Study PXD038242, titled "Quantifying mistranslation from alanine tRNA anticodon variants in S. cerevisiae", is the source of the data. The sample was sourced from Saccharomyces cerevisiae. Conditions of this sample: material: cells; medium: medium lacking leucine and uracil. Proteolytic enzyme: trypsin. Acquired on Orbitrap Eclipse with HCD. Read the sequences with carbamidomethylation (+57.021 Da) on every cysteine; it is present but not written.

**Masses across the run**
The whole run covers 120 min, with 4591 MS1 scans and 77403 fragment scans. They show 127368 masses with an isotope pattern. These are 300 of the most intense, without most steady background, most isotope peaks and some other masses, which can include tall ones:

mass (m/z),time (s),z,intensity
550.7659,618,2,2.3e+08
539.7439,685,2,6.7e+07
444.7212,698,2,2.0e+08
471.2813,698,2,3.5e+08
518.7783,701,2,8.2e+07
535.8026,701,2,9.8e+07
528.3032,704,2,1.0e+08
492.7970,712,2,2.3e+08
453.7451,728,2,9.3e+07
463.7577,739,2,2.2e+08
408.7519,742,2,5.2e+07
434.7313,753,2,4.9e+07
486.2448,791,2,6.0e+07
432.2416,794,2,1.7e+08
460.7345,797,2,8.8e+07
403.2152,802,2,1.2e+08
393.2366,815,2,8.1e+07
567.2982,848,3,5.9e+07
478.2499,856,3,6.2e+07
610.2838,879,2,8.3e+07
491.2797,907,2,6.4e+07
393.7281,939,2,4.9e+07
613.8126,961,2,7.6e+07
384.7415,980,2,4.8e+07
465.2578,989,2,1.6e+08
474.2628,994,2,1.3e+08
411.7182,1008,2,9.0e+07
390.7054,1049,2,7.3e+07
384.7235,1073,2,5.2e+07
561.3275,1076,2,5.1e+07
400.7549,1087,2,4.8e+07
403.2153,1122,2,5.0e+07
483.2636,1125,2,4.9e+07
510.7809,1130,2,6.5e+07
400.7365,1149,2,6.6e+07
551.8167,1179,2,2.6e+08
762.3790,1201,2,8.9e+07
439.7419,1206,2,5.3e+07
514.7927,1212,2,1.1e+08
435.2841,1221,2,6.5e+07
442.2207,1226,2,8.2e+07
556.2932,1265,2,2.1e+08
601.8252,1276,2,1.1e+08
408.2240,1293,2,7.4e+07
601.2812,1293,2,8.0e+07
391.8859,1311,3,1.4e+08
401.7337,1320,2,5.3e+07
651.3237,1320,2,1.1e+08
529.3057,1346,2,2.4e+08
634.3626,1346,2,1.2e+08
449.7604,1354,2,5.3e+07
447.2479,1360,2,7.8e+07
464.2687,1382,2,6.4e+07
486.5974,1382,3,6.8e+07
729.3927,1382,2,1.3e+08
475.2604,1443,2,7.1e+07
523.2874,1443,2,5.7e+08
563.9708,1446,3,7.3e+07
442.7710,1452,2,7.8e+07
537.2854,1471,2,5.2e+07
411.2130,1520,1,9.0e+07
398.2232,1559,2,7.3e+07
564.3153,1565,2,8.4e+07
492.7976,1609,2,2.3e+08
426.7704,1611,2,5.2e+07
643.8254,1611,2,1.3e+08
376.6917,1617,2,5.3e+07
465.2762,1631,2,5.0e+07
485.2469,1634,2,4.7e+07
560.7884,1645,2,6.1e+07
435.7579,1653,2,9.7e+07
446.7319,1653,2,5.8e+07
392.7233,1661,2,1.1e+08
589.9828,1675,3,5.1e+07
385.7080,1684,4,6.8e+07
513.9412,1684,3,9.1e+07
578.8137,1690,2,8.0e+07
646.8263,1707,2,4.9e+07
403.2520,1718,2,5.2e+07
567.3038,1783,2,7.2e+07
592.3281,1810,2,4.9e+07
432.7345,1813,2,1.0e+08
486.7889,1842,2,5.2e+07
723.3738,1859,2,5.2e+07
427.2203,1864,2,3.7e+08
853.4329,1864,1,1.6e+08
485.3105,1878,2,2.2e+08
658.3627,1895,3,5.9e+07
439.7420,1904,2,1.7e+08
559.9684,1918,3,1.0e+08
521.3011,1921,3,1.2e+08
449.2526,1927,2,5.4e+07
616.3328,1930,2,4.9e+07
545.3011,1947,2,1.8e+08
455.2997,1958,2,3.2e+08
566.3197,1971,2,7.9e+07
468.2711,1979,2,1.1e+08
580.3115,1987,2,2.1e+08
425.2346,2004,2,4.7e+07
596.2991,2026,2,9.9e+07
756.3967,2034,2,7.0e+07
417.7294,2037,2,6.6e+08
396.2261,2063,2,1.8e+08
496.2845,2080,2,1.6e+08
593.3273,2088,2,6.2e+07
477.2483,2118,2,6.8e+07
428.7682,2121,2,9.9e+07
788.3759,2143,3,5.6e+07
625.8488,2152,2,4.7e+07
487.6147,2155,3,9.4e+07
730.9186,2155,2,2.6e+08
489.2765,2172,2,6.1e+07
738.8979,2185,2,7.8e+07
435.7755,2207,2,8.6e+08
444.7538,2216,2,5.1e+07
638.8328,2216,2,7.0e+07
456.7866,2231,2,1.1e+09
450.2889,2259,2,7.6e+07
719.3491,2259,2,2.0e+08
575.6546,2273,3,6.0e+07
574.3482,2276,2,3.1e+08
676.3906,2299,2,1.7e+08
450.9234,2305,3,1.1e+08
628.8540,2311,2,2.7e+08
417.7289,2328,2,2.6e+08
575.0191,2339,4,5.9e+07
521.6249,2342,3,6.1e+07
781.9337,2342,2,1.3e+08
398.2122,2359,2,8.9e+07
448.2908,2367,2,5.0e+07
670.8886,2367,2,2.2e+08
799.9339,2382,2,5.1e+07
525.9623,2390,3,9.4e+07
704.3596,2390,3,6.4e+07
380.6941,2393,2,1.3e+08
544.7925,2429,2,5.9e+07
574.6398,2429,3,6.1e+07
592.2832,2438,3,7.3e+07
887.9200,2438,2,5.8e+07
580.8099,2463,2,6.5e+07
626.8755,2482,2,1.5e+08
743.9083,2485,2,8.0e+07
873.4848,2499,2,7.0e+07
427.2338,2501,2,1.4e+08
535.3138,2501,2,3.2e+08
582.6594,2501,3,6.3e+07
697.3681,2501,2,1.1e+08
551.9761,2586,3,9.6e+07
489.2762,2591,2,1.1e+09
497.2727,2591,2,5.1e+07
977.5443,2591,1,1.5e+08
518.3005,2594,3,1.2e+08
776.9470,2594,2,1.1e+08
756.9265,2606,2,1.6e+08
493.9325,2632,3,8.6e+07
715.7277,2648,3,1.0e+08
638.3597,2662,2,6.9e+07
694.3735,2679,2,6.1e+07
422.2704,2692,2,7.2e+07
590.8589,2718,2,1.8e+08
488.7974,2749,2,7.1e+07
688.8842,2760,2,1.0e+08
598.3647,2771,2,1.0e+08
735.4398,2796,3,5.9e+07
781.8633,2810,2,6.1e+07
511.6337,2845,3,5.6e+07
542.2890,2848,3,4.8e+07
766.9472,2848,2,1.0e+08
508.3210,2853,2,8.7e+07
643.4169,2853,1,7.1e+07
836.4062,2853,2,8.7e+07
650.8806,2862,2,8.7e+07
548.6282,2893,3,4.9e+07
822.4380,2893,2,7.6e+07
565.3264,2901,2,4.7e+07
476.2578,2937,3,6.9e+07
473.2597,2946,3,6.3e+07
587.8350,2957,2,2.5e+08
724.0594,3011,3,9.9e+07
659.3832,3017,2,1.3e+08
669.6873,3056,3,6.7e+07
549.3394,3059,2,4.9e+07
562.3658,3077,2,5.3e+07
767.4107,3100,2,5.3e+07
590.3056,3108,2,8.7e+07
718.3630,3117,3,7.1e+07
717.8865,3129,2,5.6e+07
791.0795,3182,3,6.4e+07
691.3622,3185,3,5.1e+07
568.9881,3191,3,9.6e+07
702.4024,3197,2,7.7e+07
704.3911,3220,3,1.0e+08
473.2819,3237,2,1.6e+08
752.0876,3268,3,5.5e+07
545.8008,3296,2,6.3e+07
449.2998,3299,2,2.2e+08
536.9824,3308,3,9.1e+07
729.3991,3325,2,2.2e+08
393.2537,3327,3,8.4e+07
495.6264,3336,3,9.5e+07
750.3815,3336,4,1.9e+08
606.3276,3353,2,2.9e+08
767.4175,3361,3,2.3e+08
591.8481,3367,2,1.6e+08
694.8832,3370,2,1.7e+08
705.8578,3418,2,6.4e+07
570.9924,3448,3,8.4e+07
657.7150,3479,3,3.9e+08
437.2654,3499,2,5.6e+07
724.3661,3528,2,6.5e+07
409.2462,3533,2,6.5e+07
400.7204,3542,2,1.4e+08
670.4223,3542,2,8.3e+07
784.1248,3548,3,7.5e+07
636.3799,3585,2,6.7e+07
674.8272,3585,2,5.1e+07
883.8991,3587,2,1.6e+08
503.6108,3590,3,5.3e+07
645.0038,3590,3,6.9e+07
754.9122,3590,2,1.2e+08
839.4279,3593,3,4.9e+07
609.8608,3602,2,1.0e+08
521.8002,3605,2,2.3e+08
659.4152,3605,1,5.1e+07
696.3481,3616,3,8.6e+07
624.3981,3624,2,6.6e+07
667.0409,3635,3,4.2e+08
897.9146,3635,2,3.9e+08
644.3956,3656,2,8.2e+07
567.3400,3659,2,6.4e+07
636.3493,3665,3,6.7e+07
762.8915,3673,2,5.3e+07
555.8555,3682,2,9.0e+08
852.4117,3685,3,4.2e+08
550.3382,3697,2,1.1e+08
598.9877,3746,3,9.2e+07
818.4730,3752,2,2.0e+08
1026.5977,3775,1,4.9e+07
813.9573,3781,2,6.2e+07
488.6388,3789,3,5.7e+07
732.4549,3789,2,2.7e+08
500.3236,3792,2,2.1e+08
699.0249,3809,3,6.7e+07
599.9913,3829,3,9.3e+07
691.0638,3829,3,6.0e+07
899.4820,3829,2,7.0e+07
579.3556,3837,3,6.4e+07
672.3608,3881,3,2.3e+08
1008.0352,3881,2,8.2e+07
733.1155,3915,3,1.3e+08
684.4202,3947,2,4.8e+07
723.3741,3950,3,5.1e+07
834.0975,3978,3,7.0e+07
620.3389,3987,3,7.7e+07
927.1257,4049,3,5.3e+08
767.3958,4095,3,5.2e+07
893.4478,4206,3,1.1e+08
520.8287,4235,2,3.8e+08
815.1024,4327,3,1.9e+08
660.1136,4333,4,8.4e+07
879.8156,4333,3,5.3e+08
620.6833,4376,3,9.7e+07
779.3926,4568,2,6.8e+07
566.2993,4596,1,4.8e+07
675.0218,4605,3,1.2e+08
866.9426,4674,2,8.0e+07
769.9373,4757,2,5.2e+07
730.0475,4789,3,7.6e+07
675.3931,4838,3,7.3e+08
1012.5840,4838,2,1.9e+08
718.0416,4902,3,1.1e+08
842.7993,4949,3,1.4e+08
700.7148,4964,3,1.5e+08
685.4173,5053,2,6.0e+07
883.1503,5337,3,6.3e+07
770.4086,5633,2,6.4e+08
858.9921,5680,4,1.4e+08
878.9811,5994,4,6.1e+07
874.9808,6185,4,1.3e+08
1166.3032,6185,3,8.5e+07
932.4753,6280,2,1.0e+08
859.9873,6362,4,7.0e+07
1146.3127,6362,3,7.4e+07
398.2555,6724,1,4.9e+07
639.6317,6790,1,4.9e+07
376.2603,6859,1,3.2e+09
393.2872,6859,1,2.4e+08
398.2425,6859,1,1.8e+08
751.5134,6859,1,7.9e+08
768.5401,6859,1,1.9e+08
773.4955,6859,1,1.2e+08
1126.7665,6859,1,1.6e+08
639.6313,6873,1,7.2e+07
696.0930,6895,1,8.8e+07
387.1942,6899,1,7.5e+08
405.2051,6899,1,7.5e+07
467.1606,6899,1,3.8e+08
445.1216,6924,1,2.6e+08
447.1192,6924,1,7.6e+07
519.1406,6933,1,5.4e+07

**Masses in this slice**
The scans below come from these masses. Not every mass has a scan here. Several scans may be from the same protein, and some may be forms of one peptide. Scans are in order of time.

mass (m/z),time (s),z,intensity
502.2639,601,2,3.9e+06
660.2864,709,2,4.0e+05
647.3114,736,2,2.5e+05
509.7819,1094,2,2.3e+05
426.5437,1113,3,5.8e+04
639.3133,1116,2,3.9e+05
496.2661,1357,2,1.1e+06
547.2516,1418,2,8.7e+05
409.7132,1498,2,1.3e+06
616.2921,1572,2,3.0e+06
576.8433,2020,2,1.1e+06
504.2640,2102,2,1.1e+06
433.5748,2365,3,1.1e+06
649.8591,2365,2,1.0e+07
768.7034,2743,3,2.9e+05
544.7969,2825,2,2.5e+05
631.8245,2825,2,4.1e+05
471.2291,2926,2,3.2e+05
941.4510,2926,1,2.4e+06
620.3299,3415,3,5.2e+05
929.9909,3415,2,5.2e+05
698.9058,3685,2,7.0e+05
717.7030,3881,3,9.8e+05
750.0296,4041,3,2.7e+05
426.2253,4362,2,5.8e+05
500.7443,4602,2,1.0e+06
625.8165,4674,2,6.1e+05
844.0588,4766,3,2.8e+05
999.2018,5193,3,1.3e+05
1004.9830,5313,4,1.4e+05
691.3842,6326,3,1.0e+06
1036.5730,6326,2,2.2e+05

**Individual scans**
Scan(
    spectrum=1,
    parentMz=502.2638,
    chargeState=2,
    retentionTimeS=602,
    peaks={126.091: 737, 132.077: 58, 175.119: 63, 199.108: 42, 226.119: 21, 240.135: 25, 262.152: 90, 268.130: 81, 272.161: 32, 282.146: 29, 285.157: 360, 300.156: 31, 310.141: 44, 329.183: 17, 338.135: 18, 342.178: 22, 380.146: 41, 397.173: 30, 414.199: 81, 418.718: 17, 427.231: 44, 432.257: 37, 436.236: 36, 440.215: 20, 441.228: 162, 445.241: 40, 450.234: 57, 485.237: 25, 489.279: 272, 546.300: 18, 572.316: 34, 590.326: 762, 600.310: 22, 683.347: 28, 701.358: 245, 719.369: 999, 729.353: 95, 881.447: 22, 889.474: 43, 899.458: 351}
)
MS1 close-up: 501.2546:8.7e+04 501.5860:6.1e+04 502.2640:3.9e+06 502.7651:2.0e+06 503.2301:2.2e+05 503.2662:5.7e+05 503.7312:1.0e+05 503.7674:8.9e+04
Peptide call: NK(+42.01)ETGK(+42.01)SR 90%
Peak annotations:
- y1, 175.119
- y2, 262.152
- y3, 432.257
- y4, 489.279
- y5, 590.326
- y6, 719.369
- y7, 889.474
- y7^2, 445.241
- b2, 285.157
- b3, 414.199
- y5-H2O, 572.316
- y6-H2O, 701.358
- y7-H2O^2, 436.236
- b2-NH3, 268.130
- b3-NH3, 397.173
- int. K(+42.01)E-CO, 272.161
- int. K(+42.01)E-H2O, 282.146
- int. K(+42.01)E, 300.156
- int. TGK(+42.01), 329.183
- Imm-K(ac)-NH3, 126.091

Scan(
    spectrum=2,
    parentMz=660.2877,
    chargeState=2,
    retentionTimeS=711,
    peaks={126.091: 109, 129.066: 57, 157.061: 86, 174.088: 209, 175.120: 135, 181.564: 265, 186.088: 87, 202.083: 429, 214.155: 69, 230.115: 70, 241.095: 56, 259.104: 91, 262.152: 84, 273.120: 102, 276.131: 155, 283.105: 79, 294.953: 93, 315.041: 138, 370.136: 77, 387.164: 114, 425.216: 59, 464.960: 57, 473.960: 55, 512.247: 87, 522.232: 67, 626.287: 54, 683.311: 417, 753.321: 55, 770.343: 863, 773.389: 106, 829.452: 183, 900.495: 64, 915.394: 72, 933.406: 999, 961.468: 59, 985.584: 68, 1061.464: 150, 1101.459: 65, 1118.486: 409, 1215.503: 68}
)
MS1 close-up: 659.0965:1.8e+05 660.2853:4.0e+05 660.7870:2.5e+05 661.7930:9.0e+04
Peptide call: NSGQYSGNSYSR 99%
Peak annotations:
- y1, 175.120
- y2, 262.152
- y3, 425.216
- y4, 512.247
- y5, 626.287
- y6, 683.311
- y7, 770.343
- y8, 933.406
- y9, 1061.464
- y10, 1118.486
- b2, 202.083
- b3, 259.104
- b4, 387.164
- y7-NH3, 753.321
- y8-H2O, 915.394
- y9-H2O^2, 522.232
- y10-NH3, 1101.459
- b3-H2O, 241.095
- b4-NH3, 370.136
- a2, 174.088
- int. GQ, 186.088
- int. SGQ, 273.120

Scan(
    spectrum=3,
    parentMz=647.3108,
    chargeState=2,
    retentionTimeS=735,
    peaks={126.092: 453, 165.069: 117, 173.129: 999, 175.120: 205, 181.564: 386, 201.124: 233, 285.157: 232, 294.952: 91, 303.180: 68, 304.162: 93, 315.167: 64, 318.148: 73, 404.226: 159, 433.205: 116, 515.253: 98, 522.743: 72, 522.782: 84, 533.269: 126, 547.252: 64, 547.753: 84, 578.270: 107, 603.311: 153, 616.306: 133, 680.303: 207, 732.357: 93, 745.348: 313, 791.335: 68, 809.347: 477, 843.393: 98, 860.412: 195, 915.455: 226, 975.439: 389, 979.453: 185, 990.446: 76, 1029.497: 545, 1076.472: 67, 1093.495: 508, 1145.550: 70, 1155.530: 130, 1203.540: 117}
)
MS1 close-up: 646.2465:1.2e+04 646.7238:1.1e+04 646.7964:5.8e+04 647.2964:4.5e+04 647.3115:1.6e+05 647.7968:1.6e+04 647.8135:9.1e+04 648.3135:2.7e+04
Peptide call: TVNK(+42.01)EM(+15.99)ETQR 99%
Peak annotations:
- y1, 175.120
- y2, 303.180
- y3, 404.226
- y4, 533.269
- y5, 680.303
- y6, 809.347
- y7, 979.453
- y8, 1093.495
- y8^2, 547.252
- b2, 201.124
- b3, 315.167
- y4-H2O, 515.253
- y5-CH4SO, 616.306
- y6-CH4SO, 745.348
- y6-H2O, 791.335
- y7-CH4SO, 915.455
- y8-CH4SO, 1029.497
- y8-NH3, 1076.472
- a2, 173.129
- int. NK(+42.01), 285.157
- Imm-K(ac)-NH3, 126.092
- y8^2 iso1, 547.753

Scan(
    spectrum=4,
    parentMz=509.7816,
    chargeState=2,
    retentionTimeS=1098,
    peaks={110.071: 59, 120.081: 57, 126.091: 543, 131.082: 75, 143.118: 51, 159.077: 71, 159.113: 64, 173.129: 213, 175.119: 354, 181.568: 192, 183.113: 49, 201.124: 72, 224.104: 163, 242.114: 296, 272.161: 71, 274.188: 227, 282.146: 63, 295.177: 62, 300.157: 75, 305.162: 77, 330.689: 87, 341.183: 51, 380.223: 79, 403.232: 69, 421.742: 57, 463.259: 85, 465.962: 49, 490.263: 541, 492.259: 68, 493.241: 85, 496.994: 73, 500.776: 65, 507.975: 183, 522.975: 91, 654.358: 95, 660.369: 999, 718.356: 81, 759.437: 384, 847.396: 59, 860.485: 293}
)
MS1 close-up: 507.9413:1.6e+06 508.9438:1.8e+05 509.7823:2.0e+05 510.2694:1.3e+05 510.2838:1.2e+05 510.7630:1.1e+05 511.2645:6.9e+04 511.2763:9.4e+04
Peptide call: GTTVK(+42.01)SEVR 99%
Peak annotations:
- y1, 175.119
- y2, 274.188
- y3, 403.232
- y4, 490.263
- y5, 660.369
- y5^2, 330.689
- y6, 759.437
- y6^2, 380.223
- y7, 860.485
- b2, 159.077
- y7-H2O^2, 421.742
- b3-H2O, 242.114
- b4-H2O, 341.183
- b6-NH3^2, 300.157
- a2, 131.082
- precursor-H2O^2, 500.776
- int. TV-CO, 173.129
- int. TV-H2O, 183.113
- int. TV, 201.124
- Imm-K(ac)-NH3, 126.091
- Imm-K(ac), 143.118

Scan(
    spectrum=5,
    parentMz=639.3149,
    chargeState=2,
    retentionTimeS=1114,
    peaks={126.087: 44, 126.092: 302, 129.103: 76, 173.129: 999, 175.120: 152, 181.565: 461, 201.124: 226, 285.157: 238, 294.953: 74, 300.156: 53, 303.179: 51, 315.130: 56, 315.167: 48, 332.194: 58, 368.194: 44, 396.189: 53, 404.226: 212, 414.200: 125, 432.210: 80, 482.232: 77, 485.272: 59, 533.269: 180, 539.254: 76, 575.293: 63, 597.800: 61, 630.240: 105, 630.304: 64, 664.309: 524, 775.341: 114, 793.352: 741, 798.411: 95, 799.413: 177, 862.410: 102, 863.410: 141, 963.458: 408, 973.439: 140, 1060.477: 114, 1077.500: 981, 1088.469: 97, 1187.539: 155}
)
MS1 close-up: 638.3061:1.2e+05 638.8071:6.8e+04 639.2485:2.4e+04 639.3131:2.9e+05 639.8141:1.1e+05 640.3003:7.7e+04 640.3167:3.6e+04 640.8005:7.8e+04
Compared with scan 3, this peptide measures about 15.99 Da lighter. The peaks in common include scan 3's b2, b3, y1, y2, y3 and y4. Moved by the same mass, divided by the ion's charge: scan 3's y5 to 664.309, y6 to 793.352, y7 to 963.458, y8 to 1077.500, y8^2 to 539.254.
Peptide call: TVNK(+42.01)EMETQR 99%
Peak annotations:
- y1, 175.120
- y2, 303.179
- y3, 404.226
- y4, 533.269
- y5, 664.309
- y6, 793.352
- y7, 963.458
- y7^2, 482.232
- y8, 1077.500
- y8^2, 539.254
- b2, 201.124
- b3, 315.167
- b4, 485.272
- y6-H2O, 775.341
- y8-NH3, 1060.477
- a2, 173.129
- precursor-H2O^2, 630.304
- int. NK(+42.01), 285.157
- int. K(+42.01)E, 300.156
- int. NK(+42.01)E-H2O, 396.189
- int. NK(+42.01)E, 414.200
- Imm-K(ac)-NH3, 126.092

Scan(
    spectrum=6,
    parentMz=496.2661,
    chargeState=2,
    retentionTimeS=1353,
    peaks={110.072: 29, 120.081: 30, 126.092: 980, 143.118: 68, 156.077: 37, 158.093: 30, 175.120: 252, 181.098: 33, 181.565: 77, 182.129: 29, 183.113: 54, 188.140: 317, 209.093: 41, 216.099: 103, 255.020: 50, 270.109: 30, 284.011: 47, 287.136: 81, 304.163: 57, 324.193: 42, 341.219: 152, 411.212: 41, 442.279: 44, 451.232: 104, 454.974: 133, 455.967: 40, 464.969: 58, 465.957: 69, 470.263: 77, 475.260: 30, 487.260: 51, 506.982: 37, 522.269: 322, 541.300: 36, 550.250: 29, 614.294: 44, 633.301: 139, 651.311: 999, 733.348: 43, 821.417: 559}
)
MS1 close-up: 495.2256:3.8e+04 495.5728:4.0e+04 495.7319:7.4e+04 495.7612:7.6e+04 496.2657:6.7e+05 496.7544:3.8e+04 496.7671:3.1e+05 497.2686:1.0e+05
Peptide call: K(+42.01)K(+42.01)EAFER 90%
Peak annotations:
- y1, 175.120
- y2, 304.163
- y3, 451.232
- y4, 522.269
- y5, 651.311
- y6, 821.417
- y6^2, 411.212
- b2, 341.219
- b3, 470.263
- b4, 541.300
- y1-NH3, 158.093
- y2-NH3, 287.136
- y5-H2O, 633.301
- b2-NH3, 324.193
- a1, 143.118
- precursor-H2O^2, 487.260
- Imm-F, 120.081
- Imm-K(ac)-NH3, 126.092

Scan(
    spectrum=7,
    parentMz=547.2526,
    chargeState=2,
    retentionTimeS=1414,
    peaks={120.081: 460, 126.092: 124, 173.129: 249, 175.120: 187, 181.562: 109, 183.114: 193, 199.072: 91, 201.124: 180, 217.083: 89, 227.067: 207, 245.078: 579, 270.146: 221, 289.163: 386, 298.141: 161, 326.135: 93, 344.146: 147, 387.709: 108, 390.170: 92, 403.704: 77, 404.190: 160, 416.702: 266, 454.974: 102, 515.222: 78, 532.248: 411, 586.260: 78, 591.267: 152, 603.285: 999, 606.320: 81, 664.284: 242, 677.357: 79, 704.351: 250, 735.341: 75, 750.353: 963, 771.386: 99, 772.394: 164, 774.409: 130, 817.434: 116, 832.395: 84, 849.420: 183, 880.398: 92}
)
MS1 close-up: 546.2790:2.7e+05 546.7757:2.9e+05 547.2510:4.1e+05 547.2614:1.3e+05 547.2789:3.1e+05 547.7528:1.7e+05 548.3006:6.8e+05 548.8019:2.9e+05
Peptide call: EDVFAQDNR 99%
Peak annotations:
- y1, 175.120
- y2, 289.163
- y3, 404.190
- y4, 532.248
- y5, 603.285
- y6, 750.353
- y7, 849.420
- b2, 245.078
- b3, 344.146
- y4-NH3, 515.222
- y5-NH3, 586.260
- y7-NH3, 832.395
- y7-NH3^2, 416.702
- b2-H2O, 227.067
- b3-H2O, 326.135
- a2, 217.083
- Imm-F, 120.081

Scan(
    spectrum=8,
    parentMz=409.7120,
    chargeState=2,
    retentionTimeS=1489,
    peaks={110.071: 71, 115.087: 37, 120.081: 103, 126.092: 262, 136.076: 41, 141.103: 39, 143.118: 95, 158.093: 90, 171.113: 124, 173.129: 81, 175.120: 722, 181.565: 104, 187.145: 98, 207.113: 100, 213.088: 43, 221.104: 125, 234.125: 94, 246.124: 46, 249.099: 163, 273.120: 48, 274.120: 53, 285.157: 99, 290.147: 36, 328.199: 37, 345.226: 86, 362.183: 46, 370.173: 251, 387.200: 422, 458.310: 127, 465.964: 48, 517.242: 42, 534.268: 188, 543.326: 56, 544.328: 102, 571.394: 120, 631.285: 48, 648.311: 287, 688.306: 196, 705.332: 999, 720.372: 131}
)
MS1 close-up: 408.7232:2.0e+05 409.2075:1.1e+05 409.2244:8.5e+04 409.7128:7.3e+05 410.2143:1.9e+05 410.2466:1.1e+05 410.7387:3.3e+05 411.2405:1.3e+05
Peptide call: IGNFPDR 99%
Peak annotations:
- y1, 175.120
- y2, 290.147
- y3, 387.200
- y4, 534.268
- y5, 648.311
- y6, 705.332
- b2, 171.113
- b3, 285.157
- y1-NH3, 158.093
- y2-NH3, 273.120
- y3-NH3, 370.173
- y4-NH3, 517.242
- y5-NH3, 631.285
- y6-NH3, 688.306
- a2, 143.118
- int. PD, 213.088
- Imm-F, 120.081

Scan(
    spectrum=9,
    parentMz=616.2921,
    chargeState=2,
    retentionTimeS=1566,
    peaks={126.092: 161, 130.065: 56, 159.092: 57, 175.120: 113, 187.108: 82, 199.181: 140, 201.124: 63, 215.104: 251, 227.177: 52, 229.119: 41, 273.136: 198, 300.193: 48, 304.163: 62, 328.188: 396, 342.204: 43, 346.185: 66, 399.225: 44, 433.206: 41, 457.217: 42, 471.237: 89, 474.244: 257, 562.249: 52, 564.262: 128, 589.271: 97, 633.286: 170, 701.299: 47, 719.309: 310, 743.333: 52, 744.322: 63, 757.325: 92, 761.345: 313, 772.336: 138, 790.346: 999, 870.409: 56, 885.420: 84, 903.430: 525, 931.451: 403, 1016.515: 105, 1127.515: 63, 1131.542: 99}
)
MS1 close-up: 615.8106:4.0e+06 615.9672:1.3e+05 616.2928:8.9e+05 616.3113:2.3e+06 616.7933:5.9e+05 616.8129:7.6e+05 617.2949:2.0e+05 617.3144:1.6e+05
Peptide call: NWK(+42.01)QAEEER 99%
Peak annotations:
- y1, 175.120
- y2, 304.163
- y3, 433.206
- y4, 562.249
- y5, 633.286
- y6, 761.345
- y7, 931.451
- b3, 471.237
- y6-H2O, 743.333
- y6-NH3, 744.322
- a2, 273.136
- Imm-K(ac)-NH3, 126.092
- Imm-W, 159.092

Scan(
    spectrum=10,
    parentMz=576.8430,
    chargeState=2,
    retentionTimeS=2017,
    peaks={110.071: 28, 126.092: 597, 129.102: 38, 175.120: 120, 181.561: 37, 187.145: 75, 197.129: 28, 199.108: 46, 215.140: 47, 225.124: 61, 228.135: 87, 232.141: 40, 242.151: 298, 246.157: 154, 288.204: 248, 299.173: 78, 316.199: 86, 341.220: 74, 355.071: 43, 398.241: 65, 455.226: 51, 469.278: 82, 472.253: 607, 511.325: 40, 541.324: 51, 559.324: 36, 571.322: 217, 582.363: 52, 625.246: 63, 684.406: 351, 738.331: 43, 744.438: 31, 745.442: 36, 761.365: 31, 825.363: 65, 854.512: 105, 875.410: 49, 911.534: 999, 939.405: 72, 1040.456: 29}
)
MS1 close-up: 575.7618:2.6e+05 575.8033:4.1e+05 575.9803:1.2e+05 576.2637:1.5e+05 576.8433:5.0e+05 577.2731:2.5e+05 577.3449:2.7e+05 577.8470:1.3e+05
Peptide call: AK(+42.01)GK(+42.01)LVPEAR 90%
Peak annotations:
- y1, 175.120
- y2, 246.157
- y4, 472.253
- y5, 571.322
- y6, 684.406
- y7, 854.512
- y8, 911.534
- y9^2, 541.324
- b2, 242.151
- b3, 299.173
- b4, 469.278
- b5, 582.363
- b6^2, 341.220
- y4-NH3, 455.226
- b2-NH3, 225.124
- int. VP, 197.129
- int. K(+42.01)G, 228.135
- int. K(+42.01)GK(+42.01), 398.241
- int. K(+42.01)GK(+42.01)L, 511.325
- Imm-K(ac)-NH3, 126.092

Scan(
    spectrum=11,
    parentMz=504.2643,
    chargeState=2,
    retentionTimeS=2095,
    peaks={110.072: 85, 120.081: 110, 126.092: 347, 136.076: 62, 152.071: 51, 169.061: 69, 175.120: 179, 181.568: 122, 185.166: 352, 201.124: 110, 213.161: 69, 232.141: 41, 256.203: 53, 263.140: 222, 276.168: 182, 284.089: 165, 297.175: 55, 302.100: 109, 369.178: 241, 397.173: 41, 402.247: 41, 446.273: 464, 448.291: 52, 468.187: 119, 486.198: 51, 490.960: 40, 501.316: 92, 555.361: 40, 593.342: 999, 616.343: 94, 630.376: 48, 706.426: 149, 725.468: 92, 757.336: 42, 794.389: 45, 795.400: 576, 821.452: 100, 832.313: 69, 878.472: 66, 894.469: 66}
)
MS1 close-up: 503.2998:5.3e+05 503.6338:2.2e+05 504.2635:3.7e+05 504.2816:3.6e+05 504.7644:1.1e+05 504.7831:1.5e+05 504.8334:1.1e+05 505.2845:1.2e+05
Peptide call: EGDIFK(+42.01)TR 99%
Peak annotations:
- y1, 175.120
- y2, 276.168
- y3, 446.273
- y4, 593.342
- y4^2, 297.175
- y5, 706.426
- y6, 821.452
- y7, 878.472
- b3, 302.100
- b2-H2O, 169.061
- b3-H2O, 284.089
- b4-H2O, 397.173
- Imm-F, 120.081
- Imm-K(ac)-NH3, 126.092

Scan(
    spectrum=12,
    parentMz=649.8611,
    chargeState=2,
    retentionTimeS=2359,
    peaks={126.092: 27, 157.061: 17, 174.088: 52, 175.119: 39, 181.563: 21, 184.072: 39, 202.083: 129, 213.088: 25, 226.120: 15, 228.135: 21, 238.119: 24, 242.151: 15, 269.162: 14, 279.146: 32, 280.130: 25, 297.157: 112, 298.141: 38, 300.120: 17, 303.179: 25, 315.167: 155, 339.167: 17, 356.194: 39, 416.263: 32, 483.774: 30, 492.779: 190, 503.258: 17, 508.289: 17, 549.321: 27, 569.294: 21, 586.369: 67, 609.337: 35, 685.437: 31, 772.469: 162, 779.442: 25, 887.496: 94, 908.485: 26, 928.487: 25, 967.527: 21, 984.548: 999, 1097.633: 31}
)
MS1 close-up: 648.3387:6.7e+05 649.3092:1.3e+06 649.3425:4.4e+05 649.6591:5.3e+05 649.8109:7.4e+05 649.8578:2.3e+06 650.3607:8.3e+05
Peptide call: NSLPDSVK(+42.01)IQR 99%
Peak annotations:
- y1, 175.119
- y2, 303.179
- y3, 416.263
- y4, 586.369
- y5, 685.437
- y6, 772.469
- y7, 887.496
- y8, 984.548
- y8^2, 492.779
- y9, 1097.633
- y9^2, 549.321
- b2, 202.083
- b3, 315.167
- y8-NH3, 967.527
- y8-H2O^2, 483.774
- b2-H2O, 184.072
- b3-H2O, 297.157
- b3-NH3, 298.141
- a2, 174.088
- int. PD, 213.088
- int. IQ, 242.151
- int. PDS, 300.120
- int. PDSVK(+42.01), 569.294
- Imm-K(ac)-NH3, 126.092

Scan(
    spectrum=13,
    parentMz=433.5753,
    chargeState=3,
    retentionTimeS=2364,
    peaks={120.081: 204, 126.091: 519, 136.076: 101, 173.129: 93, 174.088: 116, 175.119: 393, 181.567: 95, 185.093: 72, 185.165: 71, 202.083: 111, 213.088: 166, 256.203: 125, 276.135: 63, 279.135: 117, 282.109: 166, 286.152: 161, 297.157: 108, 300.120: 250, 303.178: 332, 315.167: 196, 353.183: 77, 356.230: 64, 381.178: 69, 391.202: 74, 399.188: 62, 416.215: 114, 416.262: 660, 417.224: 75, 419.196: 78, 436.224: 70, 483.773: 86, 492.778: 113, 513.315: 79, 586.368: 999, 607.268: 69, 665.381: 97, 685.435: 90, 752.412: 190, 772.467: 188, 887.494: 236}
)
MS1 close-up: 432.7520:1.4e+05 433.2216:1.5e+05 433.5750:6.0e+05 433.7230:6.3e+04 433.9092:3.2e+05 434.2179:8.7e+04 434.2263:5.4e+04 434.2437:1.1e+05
Same neutral mass as scan 12, at another charge and at about the same time. Shared peaks include that scan's y1, y2, y3, y4, y5, y6, y7 and y8^2.
Peptide call: NSLPDSVK(+42.01)IQR 99%
Peak annotations:
- y1, 175.119
- y2, 303.178
- y3, 416.262
- y4, 586.368
- y5, 685.435
- y6, 772.467
- y7, 887.494
- y8^2, 492.778
- b2, 202.083
- b3, 315.167
- y2-NH3, 286.152
- y8-H2O^2, 483.773
- b3-H2O, 297.157
- a2, 174.088
- int. PD-CO, 185.093
- int. PD, 213.088
- int. PDS-H2O, 282.109
- int. PDS, 300.120
- int. PDSV, 399.188
- Imm-K(ac)-NH3, 126.091

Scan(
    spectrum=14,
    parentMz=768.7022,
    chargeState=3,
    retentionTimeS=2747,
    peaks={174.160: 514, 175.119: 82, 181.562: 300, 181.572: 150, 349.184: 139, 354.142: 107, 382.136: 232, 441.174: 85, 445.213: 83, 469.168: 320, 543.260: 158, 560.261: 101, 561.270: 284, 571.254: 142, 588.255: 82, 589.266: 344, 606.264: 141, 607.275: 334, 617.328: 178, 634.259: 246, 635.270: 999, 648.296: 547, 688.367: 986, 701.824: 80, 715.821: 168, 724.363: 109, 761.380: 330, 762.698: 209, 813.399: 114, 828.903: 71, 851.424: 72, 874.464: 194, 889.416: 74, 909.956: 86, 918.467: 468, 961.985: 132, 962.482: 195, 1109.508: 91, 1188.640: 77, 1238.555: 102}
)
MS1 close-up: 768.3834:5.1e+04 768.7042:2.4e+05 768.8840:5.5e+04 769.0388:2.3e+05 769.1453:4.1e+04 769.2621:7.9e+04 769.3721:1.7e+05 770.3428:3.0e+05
Peptide call: (+42.01)-SDHSPISNK(+42.01)ENHLLPSDSSR 90%
Peak annotations:
- y1, 175.119
- y3, 349.184
- y6, 648.296
- y7, 761.380
- y8, 874.464
- y14^2, 813.399
- y16^2, 918.467
- y17^2, 961.985
- b3, 382.136
- b4, 469.168
- b12^2, 715.821
- b14^2, 828.903
- y16-NH3^2, 909.956
- a3, 354.142
- a4, 441.174
- precursor-H2O^3, 762.698
- y17^2 iso1, 962.482

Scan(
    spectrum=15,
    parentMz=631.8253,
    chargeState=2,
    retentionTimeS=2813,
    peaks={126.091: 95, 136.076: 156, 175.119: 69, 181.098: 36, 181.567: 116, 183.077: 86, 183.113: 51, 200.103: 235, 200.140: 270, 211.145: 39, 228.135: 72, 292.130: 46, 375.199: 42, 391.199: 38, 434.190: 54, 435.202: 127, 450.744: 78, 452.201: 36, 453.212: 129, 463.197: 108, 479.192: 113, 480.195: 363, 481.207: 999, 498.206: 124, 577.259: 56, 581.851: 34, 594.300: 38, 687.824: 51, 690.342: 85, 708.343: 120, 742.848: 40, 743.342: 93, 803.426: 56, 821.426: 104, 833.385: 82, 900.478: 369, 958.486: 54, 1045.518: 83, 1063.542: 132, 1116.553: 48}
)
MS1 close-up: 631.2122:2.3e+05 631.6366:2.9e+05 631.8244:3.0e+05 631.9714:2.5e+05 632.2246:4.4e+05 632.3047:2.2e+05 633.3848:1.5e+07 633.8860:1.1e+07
Peptide call: AQYPLLSDAER 99%
Peak annotations:
- y1, 175.119
- y3, 375.199
- y5, 577.259
- y6, 690.342
- y7, 803.426
- y8, 900.478
- y8^2, 450.744
- y9, 1063.542
- b2, 200.103
- b2-NH3, 183.077
- Imm-Y, 136.076

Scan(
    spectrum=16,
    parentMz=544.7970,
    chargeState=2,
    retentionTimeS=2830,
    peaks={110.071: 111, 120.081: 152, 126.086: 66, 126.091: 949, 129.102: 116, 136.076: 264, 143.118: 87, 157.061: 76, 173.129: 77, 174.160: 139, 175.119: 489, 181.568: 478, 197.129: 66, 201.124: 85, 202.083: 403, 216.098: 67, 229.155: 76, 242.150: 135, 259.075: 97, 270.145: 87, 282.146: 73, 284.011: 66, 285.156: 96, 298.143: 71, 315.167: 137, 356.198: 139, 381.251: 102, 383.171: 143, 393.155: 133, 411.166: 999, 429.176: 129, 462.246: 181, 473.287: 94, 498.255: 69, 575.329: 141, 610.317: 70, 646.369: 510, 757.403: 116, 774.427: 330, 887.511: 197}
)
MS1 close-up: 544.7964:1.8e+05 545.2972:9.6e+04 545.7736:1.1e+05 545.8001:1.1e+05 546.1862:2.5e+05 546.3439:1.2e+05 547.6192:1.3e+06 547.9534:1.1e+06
Peptide call: SNLQAITWR 99%
Peak annotations:
- y1, 175.119
- y3, 462.246
- y4, 575.329
- y5, 646.369
- y6, 774.427
- y7, 887.511
- b2, 202.083
- b3, 315.167
- y6-NH3, 757.403
- b3-NH3, 298.143
- b6-NH3, 610.317

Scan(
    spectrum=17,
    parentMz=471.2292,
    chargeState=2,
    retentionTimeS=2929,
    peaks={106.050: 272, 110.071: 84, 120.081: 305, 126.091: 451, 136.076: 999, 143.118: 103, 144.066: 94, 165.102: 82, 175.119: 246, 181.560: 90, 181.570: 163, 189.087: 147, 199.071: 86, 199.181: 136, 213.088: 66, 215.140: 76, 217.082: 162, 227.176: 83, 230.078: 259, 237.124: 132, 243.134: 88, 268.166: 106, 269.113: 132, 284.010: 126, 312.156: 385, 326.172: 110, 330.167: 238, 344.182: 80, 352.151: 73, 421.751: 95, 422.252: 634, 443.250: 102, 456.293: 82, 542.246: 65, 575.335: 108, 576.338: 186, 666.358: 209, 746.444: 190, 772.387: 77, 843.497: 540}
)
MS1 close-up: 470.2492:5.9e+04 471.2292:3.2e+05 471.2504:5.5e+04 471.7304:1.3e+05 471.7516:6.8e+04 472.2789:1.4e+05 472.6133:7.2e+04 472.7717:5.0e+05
Peptide call: DTLIETYS 85% or another sequence or form 15%
Peak annotations:
- y1, 106.050
- y2, 269.113
- b2, 217.082
- b3, 330.167
- b4, 443.250
- y3-H2O, 352.151
- b2-H2O, 199.071
- b3-H2O, 312.156
- a2, 189.087
- int. IET-H2O, 326.172
- int. IET, 344.182
- Imm-Y, 136.076

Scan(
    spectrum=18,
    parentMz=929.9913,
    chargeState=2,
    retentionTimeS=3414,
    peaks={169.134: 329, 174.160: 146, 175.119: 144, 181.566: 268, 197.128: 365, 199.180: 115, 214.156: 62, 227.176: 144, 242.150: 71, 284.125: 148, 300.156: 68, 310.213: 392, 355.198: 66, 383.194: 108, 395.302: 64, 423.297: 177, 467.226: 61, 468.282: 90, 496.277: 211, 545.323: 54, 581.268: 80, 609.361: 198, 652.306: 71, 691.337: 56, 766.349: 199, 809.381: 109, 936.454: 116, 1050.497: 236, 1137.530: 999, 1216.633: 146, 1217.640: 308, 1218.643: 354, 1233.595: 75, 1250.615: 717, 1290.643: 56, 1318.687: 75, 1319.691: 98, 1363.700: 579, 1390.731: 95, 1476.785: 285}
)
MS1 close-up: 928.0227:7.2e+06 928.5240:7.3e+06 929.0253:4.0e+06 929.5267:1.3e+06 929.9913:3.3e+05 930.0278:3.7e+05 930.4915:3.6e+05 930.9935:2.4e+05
Peptide call: GEPVLLISNK(+42.01)NANYER 99%
Peak annotations:
- y1, 175.119
- y3, 467.226
- y4, 581.268
- y5, 652.306
- y6, 766.349
- y7, 936.454
- y8, 1050.497
- y9, 1137.530
- y10, 1250.615
- y11, 1363.700
- y12, 1476.785
- b3, 284.125
- b4, 383.194
- b5, 496.277
- b6, 609.361
- y10-NH3, 1233.595
- a4, 355.198
- a5, 468.282
- int. PV-CO, 169.134
- int. PV, 197.128
- int. LL-CO, 199.180
- int. LL, 227.176
- int. PVL, 310.213
- int. PVLL, 423.297

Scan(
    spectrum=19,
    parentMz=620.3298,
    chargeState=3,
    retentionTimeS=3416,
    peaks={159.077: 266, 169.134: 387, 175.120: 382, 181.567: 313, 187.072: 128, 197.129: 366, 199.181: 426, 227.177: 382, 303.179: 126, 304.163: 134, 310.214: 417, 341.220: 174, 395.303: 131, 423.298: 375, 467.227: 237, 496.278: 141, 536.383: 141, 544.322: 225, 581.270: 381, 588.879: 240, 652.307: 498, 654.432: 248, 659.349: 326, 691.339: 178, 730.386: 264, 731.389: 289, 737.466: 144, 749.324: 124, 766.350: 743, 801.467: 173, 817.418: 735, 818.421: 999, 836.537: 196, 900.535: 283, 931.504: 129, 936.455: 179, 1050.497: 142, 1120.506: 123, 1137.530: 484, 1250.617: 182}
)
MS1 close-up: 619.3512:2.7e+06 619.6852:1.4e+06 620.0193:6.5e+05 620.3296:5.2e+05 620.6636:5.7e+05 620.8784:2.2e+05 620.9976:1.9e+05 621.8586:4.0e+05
The same neutral mass as scan 18, at another charge and at about the same time. Recurring here: scan 18's y3, y4, y5, y6, y7, y8, y9 and y10.
Peptide call: GEPVLLISNK(+42.01)NANYER 99%
Peak annotations:
- y1, 175.120
- y2, 304.163
- y3, 467.227
- y4, 581.270
- y5, 652.307
- y6, 766.350
- y7, 936.455
- y8, 1050.497
- y9, 1137.530
- y10, 1250.617
- b2, 187.072
- b5, 496.278
- y6-NH3, 749.324
- y9-NH3, 1120.506
- y12-NH3^2, 730.386
- a2, 159.077
- int. PVL, 310.214
- int. PVLL, 423.298
- int. PVLLI, 536.383

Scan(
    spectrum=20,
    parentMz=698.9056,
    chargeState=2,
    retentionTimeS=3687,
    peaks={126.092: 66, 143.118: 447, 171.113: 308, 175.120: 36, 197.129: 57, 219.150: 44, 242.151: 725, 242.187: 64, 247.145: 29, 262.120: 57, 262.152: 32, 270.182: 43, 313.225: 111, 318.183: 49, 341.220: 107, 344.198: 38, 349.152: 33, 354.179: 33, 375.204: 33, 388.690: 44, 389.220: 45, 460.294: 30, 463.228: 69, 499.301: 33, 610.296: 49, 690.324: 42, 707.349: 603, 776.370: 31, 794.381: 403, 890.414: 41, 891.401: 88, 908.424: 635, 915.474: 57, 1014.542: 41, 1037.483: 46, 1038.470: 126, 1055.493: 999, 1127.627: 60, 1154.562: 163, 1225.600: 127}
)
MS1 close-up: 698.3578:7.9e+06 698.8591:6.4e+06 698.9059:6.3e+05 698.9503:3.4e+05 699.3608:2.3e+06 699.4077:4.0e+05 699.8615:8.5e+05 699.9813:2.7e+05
Peptide call: K(+42.01)VLVMAVDGVAPR 90%
Peak annotations:
- y1, 175.120
- y5, 499.301
- y9, 915.474
- y10, 1014.542
- y11, 1127.627
- b2, 270.182
- a1, 143.118
- a2, 242.187
- Imm-K(ac)-NH3, 126.092

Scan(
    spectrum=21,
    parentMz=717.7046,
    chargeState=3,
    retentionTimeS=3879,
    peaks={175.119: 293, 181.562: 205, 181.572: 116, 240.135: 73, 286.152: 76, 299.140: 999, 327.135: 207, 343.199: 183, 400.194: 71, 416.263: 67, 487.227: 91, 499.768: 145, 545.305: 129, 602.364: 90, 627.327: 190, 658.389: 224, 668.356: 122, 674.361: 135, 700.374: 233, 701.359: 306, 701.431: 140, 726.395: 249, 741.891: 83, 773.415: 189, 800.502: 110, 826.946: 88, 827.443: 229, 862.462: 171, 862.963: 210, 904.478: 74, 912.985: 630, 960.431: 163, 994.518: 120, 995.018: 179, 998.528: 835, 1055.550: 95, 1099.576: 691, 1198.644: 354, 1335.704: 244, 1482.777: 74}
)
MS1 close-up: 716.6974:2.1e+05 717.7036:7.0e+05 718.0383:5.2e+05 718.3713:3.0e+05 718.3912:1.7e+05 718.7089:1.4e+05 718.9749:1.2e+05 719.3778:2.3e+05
Peptide call: YYTAK(+42.01)FHVTPQDIEQLR 99%
Peak annotations:
- y1, 175.119
- y3, 416.263
- y4, 545.305
- y5, 658.389
- y6, 773.415
- y8, 998.528
- y8^2, 499.768
- y9, 1099.576
- y10, 1198.644
- y11, 1335.704
- y11^2, 668.356
- y12, 1482.777
- y12^2, 741.891
- y13^2, 826.946
- y14^2, 862.462
- y15^2, 912.985
- y16^2, 994.518
- b2, 327.135
- y15-NH3^2, 904.478
- a2, 299.140
- int. TAK(+42.01), 343.199
- y14^2 iso1, 862.963
- y16^2 iso1, 995.018

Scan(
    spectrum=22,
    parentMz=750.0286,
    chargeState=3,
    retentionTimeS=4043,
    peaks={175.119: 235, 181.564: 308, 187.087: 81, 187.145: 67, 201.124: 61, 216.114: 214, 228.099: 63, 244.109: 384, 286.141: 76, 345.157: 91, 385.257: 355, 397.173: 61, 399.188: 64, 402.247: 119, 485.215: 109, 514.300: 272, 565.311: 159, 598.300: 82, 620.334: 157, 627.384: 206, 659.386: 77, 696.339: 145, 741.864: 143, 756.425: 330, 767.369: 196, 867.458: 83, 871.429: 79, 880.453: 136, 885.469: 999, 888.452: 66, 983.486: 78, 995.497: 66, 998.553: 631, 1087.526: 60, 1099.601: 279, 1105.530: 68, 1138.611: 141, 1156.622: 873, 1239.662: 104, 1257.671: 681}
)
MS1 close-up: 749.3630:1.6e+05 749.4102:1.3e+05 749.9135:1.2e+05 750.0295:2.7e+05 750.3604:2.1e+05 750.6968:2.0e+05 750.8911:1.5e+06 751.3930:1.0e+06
Peptide call: LSESIESVNM(+15.99)FEK(+42.01)MYGK(+42.01)R 35% or another sequence or form 65%
Peak annotations:
- y1, 175.119
- y3, 402.247
- y4, 565.311
- y7, 995.497
- b2, 201.124
- b4-H2O, 399.188

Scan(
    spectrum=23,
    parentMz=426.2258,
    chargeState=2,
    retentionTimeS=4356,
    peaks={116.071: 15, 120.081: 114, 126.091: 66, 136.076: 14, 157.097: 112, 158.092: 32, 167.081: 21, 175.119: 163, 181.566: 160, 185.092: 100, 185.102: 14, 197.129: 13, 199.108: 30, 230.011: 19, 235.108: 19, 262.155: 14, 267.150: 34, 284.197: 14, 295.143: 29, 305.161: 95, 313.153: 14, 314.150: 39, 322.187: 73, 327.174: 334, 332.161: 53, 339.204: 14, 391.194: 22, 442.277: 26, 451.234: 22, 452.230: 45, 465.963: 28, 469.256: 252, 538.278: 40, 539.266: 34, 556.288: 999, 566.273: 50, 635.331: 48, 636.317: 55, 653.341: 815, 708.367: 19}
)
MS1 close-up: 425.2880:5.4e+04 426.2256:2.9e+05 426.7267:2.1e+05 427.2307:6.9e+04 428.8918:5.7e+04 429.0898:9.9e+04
Peptide call: (+42.01)-GVPSFFR 99%
Peak annotations:
- y1, 175.119
- y2, 322.187
- y3, 469.256
- y4, 556.288
- y5, 653.341
- y5^2, 327.174
- b2, 199.108
- y1-NH3, 158.092
- y2-NH3, 305.161
- y3-NH3, 452.230
- y4-H2O, 538.278
- y4-NH3, 539.266
- y5-H2O, 635.331
- y5-NH3, 636.317
- int. PS-CO, 157.097
- int. PS-H2O, 167.081
- int. PS, 185.092
- int. VP, 197.129
- int. SF, 235.108
- int. FF-CO, 267.150
- int. FF, 295.143
- int. PSF-H2O, 314.150
- int. PSF, 332.161
- Imm-F, 120.081

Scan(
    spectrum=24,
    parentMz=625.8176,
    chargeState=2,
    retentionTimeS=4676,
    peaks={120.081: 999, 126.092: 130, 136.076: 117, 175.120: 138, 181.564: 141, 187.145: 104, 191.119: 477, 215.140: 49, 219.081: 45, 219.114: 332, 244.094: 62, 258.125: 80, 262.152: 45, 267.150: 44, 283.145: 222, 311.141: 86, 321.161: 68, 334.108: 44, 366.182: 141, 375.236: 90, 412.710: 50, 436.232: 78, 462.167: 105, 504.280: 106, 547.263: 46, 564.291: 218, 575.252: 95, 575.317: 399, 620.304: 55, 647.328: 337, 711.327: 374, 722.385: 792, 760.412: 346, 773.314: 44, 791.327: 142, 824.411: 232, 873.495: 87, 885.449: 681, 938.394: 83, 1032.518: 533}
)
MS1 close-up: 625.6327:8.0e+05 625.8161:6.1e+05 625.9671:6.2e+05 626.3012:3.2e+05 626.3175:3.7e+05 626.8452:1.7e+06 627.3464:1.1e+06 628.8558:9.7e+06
Peptide call: AFFYFAELSR 99%
Peak annotations:
- y1, 175.120
- y2, 262.152
- y3, 375.236
- y4, 504.280
- y5, 575.317
- y6, 722.385
- y7, 885.449
- y8, 1032.518
- b2, 219.114
- b3, 366.182
- a2, 191.119
- int. FY-CO, 283.145
- int. FY, 311.141
- Imm-F, 120.081
- Imm-Y, 136.076

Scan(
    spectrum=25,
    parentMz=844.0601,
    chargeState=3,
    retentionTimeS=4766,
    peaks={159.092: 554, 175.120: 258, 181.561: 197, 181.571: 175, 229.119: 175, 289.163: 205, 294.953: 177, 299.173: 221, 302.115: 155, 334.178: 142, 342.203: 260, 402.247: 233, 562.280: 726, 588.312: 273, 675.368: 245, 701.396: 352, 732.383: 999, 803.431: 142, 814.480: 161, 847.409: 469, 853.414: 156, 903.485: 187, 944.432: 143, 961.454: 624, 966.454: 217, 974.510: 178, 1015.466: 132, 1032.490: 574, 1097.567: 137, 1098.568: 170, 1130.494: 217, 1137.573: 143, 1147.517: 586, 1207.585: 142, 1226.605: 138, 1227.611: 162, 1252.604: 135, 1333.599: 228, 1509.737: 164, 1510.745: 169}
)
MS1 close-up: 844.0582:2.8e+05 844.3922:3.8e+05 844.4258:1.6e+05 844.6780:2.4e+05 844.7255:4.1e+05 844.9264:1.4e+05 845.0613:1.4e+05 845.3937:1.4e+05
Peptide call: LDLYK(+42.01)QCSFWDANDGLCLNR 99%
Peak annotations:
- y1, 175.120
- y2, 289.163
- y3, 402.247
- y4, 562.280
- y6, 732.383
- y7, 847.409
- y8, 961.454
- y9, 1032.490
- y10, 1147.517
- y11, 1333.599
- b2, 229.119
- b3, 342.203
- b5, 675.368
- b6, 803.431
- y8-NH3, 944.432
- y9-NH3, 1015.466
- y10-NH3, 1130.494
- int. K(+42.01)Q, 299.173
- int. WD, 302.115
- int. YK(+42.01), 334.178
- Imm-W, 159.092

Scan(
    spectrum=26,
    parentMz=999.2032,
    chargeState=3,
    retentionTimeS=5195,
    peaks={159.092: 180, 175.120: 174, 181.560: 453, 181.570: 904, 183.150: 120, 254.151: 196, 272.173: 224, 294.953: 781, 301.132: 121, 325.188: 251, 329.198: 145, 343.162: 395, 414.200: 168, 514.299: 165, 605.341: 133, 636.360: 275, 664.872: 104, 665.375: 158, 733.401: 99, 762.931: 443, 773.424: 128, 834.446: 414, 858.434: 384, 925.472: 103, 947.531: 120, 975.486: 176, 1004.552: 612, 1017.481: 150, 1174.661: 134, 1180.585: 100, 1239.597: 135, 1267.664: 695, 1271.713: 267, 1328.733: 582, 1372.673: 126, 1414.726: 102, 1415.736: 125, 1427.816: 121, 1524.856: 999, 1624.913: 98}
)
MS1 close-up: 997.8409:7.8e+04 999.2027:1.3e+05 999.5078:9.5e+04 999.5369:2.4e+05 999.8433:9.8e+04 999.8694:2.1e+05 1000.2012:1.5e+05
Peptide call: WNFGNDLK(+42.01)QNIVPVGPK(+42.01)GITQYK(+42.01)PR 90%
Peak annotations:
- y1, 175.120
- y2, 272.173
- y4, 605.341
- y5, 733.401
- y6, 834.446
- y7, 947.531
- y8, 1004.552
- y9, 1174.661
- y10, 1271.713
- y10^2, 636.360
- y11, 1328.733
- y11^2, 664.872
- y12, 1427.816
- y13, 1524.856
- y13^2, 762.931
- b2, 301.132
- b8, 1017.481
- b11, 1372.673
- int. PVG, 254.151
- int. GPK(+42.01), 325.188
- int. NDL, 343.162
- Imm-W, 159.092
- y11^2 iso1, 665.375

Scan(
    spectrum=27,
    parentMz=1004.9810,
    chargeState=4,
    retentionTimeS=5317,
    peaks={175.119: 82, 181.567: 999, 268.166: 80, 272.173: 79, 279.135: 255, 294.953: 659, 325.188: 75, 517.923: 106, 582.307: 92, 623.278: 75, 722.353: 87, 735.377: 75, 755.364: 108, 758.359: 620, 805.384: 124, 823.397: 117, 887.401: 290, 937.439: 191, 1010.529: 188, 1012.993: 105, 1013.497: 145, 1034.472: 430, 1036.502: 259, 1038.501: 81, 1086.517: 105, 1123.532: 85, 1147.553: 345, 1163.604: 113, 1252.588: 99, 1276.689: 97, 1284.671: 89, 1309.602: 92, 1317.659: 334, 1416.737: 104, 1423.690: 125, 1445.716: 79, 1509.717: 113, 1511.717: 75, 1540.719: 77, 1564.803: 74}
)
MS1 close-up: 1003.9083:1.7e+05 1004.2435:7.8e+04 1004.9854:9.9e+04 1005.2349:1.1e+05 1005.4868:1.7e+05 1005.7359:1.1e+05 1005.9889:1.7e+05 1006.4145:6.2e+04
Peptide call: DSPVHSTVNVSEGPK(+42.01)NGVFDTDEFVK(+42.01)LFEPGYHER 35% or another sequence or form 65%
Peak annotations:
- y1, 175.119
- y6, 758.359
- y7, 887.401
- y8, 1034.472
- y9, 1147.553
- y10, 1317.659
- y11, 1416.737
- y26^2, 1540.719
- b6, 623.278
- b8, 823.397
- b9, 937.439
- b10, 1036.502
- b11, 1123.532
- b12, 1252.588
- b13, 1309.602
- b8-H2O, 805.384
- int. PK(+42.01), 268.166
- int. GPK(+42.01), 325.188

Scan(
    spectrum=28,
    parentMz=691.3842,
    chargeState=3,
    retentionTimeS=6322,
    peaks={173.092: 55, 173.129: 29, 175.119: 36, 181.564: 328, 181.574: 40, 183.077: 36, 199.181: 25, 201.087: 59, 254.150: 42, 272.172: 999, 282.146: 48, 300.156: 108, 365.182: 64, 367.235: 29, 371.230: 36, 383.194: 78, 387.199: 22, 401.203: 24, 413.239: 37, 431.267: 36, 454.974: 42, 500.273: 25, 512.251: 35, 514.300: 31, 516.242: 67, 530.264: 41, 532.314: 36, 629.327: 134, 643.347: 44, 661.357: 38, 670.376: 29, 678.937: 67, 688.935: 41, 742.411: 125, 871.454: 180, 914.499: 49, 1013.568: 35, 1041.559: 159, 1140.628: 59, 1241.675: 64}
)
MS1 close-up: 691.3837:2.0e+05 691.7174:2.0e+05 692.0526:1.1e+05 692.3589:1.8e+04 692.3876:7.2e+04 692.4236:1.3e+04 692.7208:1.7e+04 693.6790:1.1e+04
Peptide call: EAVTFLK(+42.01)TVK(+42.01)ELIEDPR 90%
Peak annotations:
- y1, 175.119
- y2, 272.172
- y3, 387.199
- y4, 516.242
- y5, 629.327
- y6, 742.411
- y7, 871.454
- y8, 1041.559
- y9, 1140.628
- y10, 1241.675
- b2, 201.087
- b3, 300.156
- b4, 401.203
- b6, 661.357
- b2-H2O, 183.077
- b3-H2O, 282.146
- b4-H2O, 383.194
- b5-H2O, 530.264
- b6-H2O, 643.347
- b8-H2O, 914.499
- b9-H2O, 1013.568
- a2, 173.092
- int. K(+42.01)TV, 371.230
- int. K(+42.01)EL, 413.239
- int. FLK(+42.01), 431.267
- int. TVK(+42.01)E, 500.273
- int. TFLK(+42.01), 532.314

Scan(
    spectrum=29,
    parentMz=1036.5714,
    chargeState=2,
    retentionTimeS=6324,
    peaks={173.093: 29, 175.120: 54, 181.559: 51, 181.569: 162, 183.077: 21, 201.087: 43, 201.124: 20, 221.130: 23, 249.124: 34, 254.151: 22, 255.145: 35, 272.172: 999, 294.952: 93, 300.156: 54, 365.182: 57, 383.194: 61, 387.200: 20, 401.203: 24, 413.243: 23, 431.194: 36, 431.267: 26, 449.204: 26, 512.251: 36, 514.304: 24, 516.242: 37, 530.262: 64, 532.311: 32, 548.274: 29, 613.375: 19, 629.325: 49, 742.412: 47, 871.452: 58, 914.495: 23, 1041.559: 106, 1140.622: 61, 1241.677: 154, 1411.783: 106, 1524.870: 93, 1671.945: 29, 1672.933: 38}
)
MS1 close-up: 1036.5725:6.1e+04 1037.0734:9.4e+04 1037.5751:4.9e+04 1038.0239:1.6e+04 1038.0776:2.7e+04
Same neutral mass as scan 28, at another charge and at about the same time. Shared peaks include that scan's y3, y4, y5, y6, y7, y8, y9 and y10.
Peptide call: EAVTFLK(+42.01)TVK(+42.01)ELIEDPR 90%
Peak annotations:
- y1, 175.120
- y2, 272.172
- y3, 387.200
- y4, 516.242
- y5, 629.325
- y6, 742.412
- y7, 871.452
- y8, 1041.559
- y9, 1140.622
- y10, 1241.677
- y11, 1411.783
- y12, 1524.870
- y13, 1671.945
- b2, 201.087
- b3, 300.156
- b4, 401.203
- b5, 548.274
- y2-NH3, 255.145
- b2-H2O, 183.077
- b4-H2O, 383.194
- b5-H2O, 530.262
- b8-H2O, 914.495
- a2, 173.093
- int. VT, 201.124
- int. TF-CO, 221.130
- int. TF, 249.124
- int. K(+42.01)EL, 413.243
- int. FLK(+42.01), 431.267
- int. TFLK(+42.01), 532.311

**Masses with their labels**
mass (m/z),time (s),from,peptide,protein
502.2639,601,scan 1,NK(+42.01)ETGK(+42.01)SR,TIF35
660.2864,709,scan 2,NSGQYSGNSYSR,RAT1
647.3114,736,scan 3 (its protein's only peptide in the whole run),TVNK(+42.01)EM(+15.99)ETQR,POM34 (rests on one peptide)
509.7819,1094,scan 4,GTTVK(+42.01)SEVR,SEN54
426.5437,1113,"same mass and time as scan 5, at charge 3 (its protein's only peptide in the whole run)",TVNK(+42.01)EMETQR,POM34 (rests on one peptide)
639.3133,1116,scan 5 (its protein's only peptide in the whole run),TVNK(+42.01)EMETQR,POM34 (rests on one peptide)
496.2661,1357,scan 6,K(+42.01)K(+42.01)EAFER,RAT1
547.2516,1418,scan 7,EDVFAQDNR,RAT1
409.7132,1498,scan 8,IGNFPDR,ERO1
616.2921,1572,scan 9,NWK(+42.01)QAEEER,TIF35
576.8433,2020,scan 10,AK(+42.01)GK(+42.01)LVPEAR,TPO1
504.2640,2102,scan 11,EGDIFK(+42.01)TR,RAT1
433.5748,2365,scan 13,NSLPDSVK(+42.01)IQR,TIF6
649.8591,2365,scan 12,NSLPDSVK(+42.01)IQR,TIF6
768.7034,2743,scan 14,(+42.01)-SDHSPISNK(+42.01)ENHLLPSDSSR,TPO1
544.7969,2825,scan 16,SNLQAITWR,SEN54
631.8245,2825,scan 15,AQYPLLSDAER,RAT1
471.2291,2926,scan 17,DTLIETYS,TIF6
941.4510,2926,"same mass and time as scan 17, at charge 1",DTLIETYS,TIF6
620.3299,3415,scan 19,GEPVLLISNK(+42.01)NANYER,RAT1
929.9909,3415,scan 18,GEPVLLISNK(+42.01)NANYER,RAT1
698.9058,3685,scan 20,K(+42.01)VLVMAVDGVAPR,RAT1
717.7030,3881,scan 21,YYTAK(+42.01)FHVTPQDIEQLR,RAT1
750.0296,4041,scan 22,LSESIESVNM(+15.99)FEK(+42.01)MYGK(+42.01)R (only a guess),"ERO1, if the peptide is right"
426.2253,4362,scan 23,(+42.01)-GVPSFFR,RAT1
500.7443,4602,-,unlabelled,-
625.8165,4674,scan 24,AFFYFAELSR,RAT1
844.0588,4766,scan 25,LDLYK(+42.01)QCSFWDANDGLCLNR,ERO1
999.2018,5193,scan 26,WNFGNDLK(+42.01)QNIVPVGPK(+42.01)GITQYK(+42.01)PR,RAT1
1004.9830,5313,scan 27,DSPVHSTVNVSEGPK(+42.01)NGVFDTDEFVK(+42.01)LFEPGYHER (only a guess),"RAT1, if the peptide is right"
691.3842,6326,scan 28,EAVTFLK(+42.01)TVK(+42.01)ELIEDPR,KGD2
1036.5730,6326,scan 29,EAVTFLK(+42.01)TVK(+42.01)ELIEDPR,KGD2

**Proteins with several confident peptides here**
- Scans 1 and 9: 2 peptides of Eukaryotic translation initiation factor 3 subunit G (TIF35, Q04067). These scans cover residues 86-94 and 226-233 of its 274 residues.
- Scans 2, 6, 7, 11, 15, 18, 19, 20, 21, 23, 24 and 26: 11 peptides of 5'-3' exoribonuclease 2 (RAT1, Q02792). These scans cover residues 2-8, 95-107, 253-261, 388-395, 402-408, 608-624, 752-762, 768-783, 893-917, 923-932 and 980-991 of its 1006 residues. Scan 27 may belong here too.
- Scans 4 and 16: 2 peptides of tRNA-splicing endonuclease subunit SEN54 (SEN54, Q02825). These scans cover residues 84-92 and 214-222 of its 467 residues.
- Scans 8 and 25: 2 peptides of Endoplasmic oxidoreductin-1 (ERO1, Q03103). These scans cover residues 84-103 and 261-267 of its 563 residues. Scan 22 may belong here too.
- Scans 10 and 14: 2 peptides of Polyamine transporter 1 (TPO1, Q07824). These scans cover residues 2-21 and 445-454 of its 586 residues.
- Scans 12, 13 and 17: 2 peptides of Eukaryotic translation initiation factor 6 (TIF6, Q12522). These scans cover residues 86-96 and 238-245 of its 245 residues.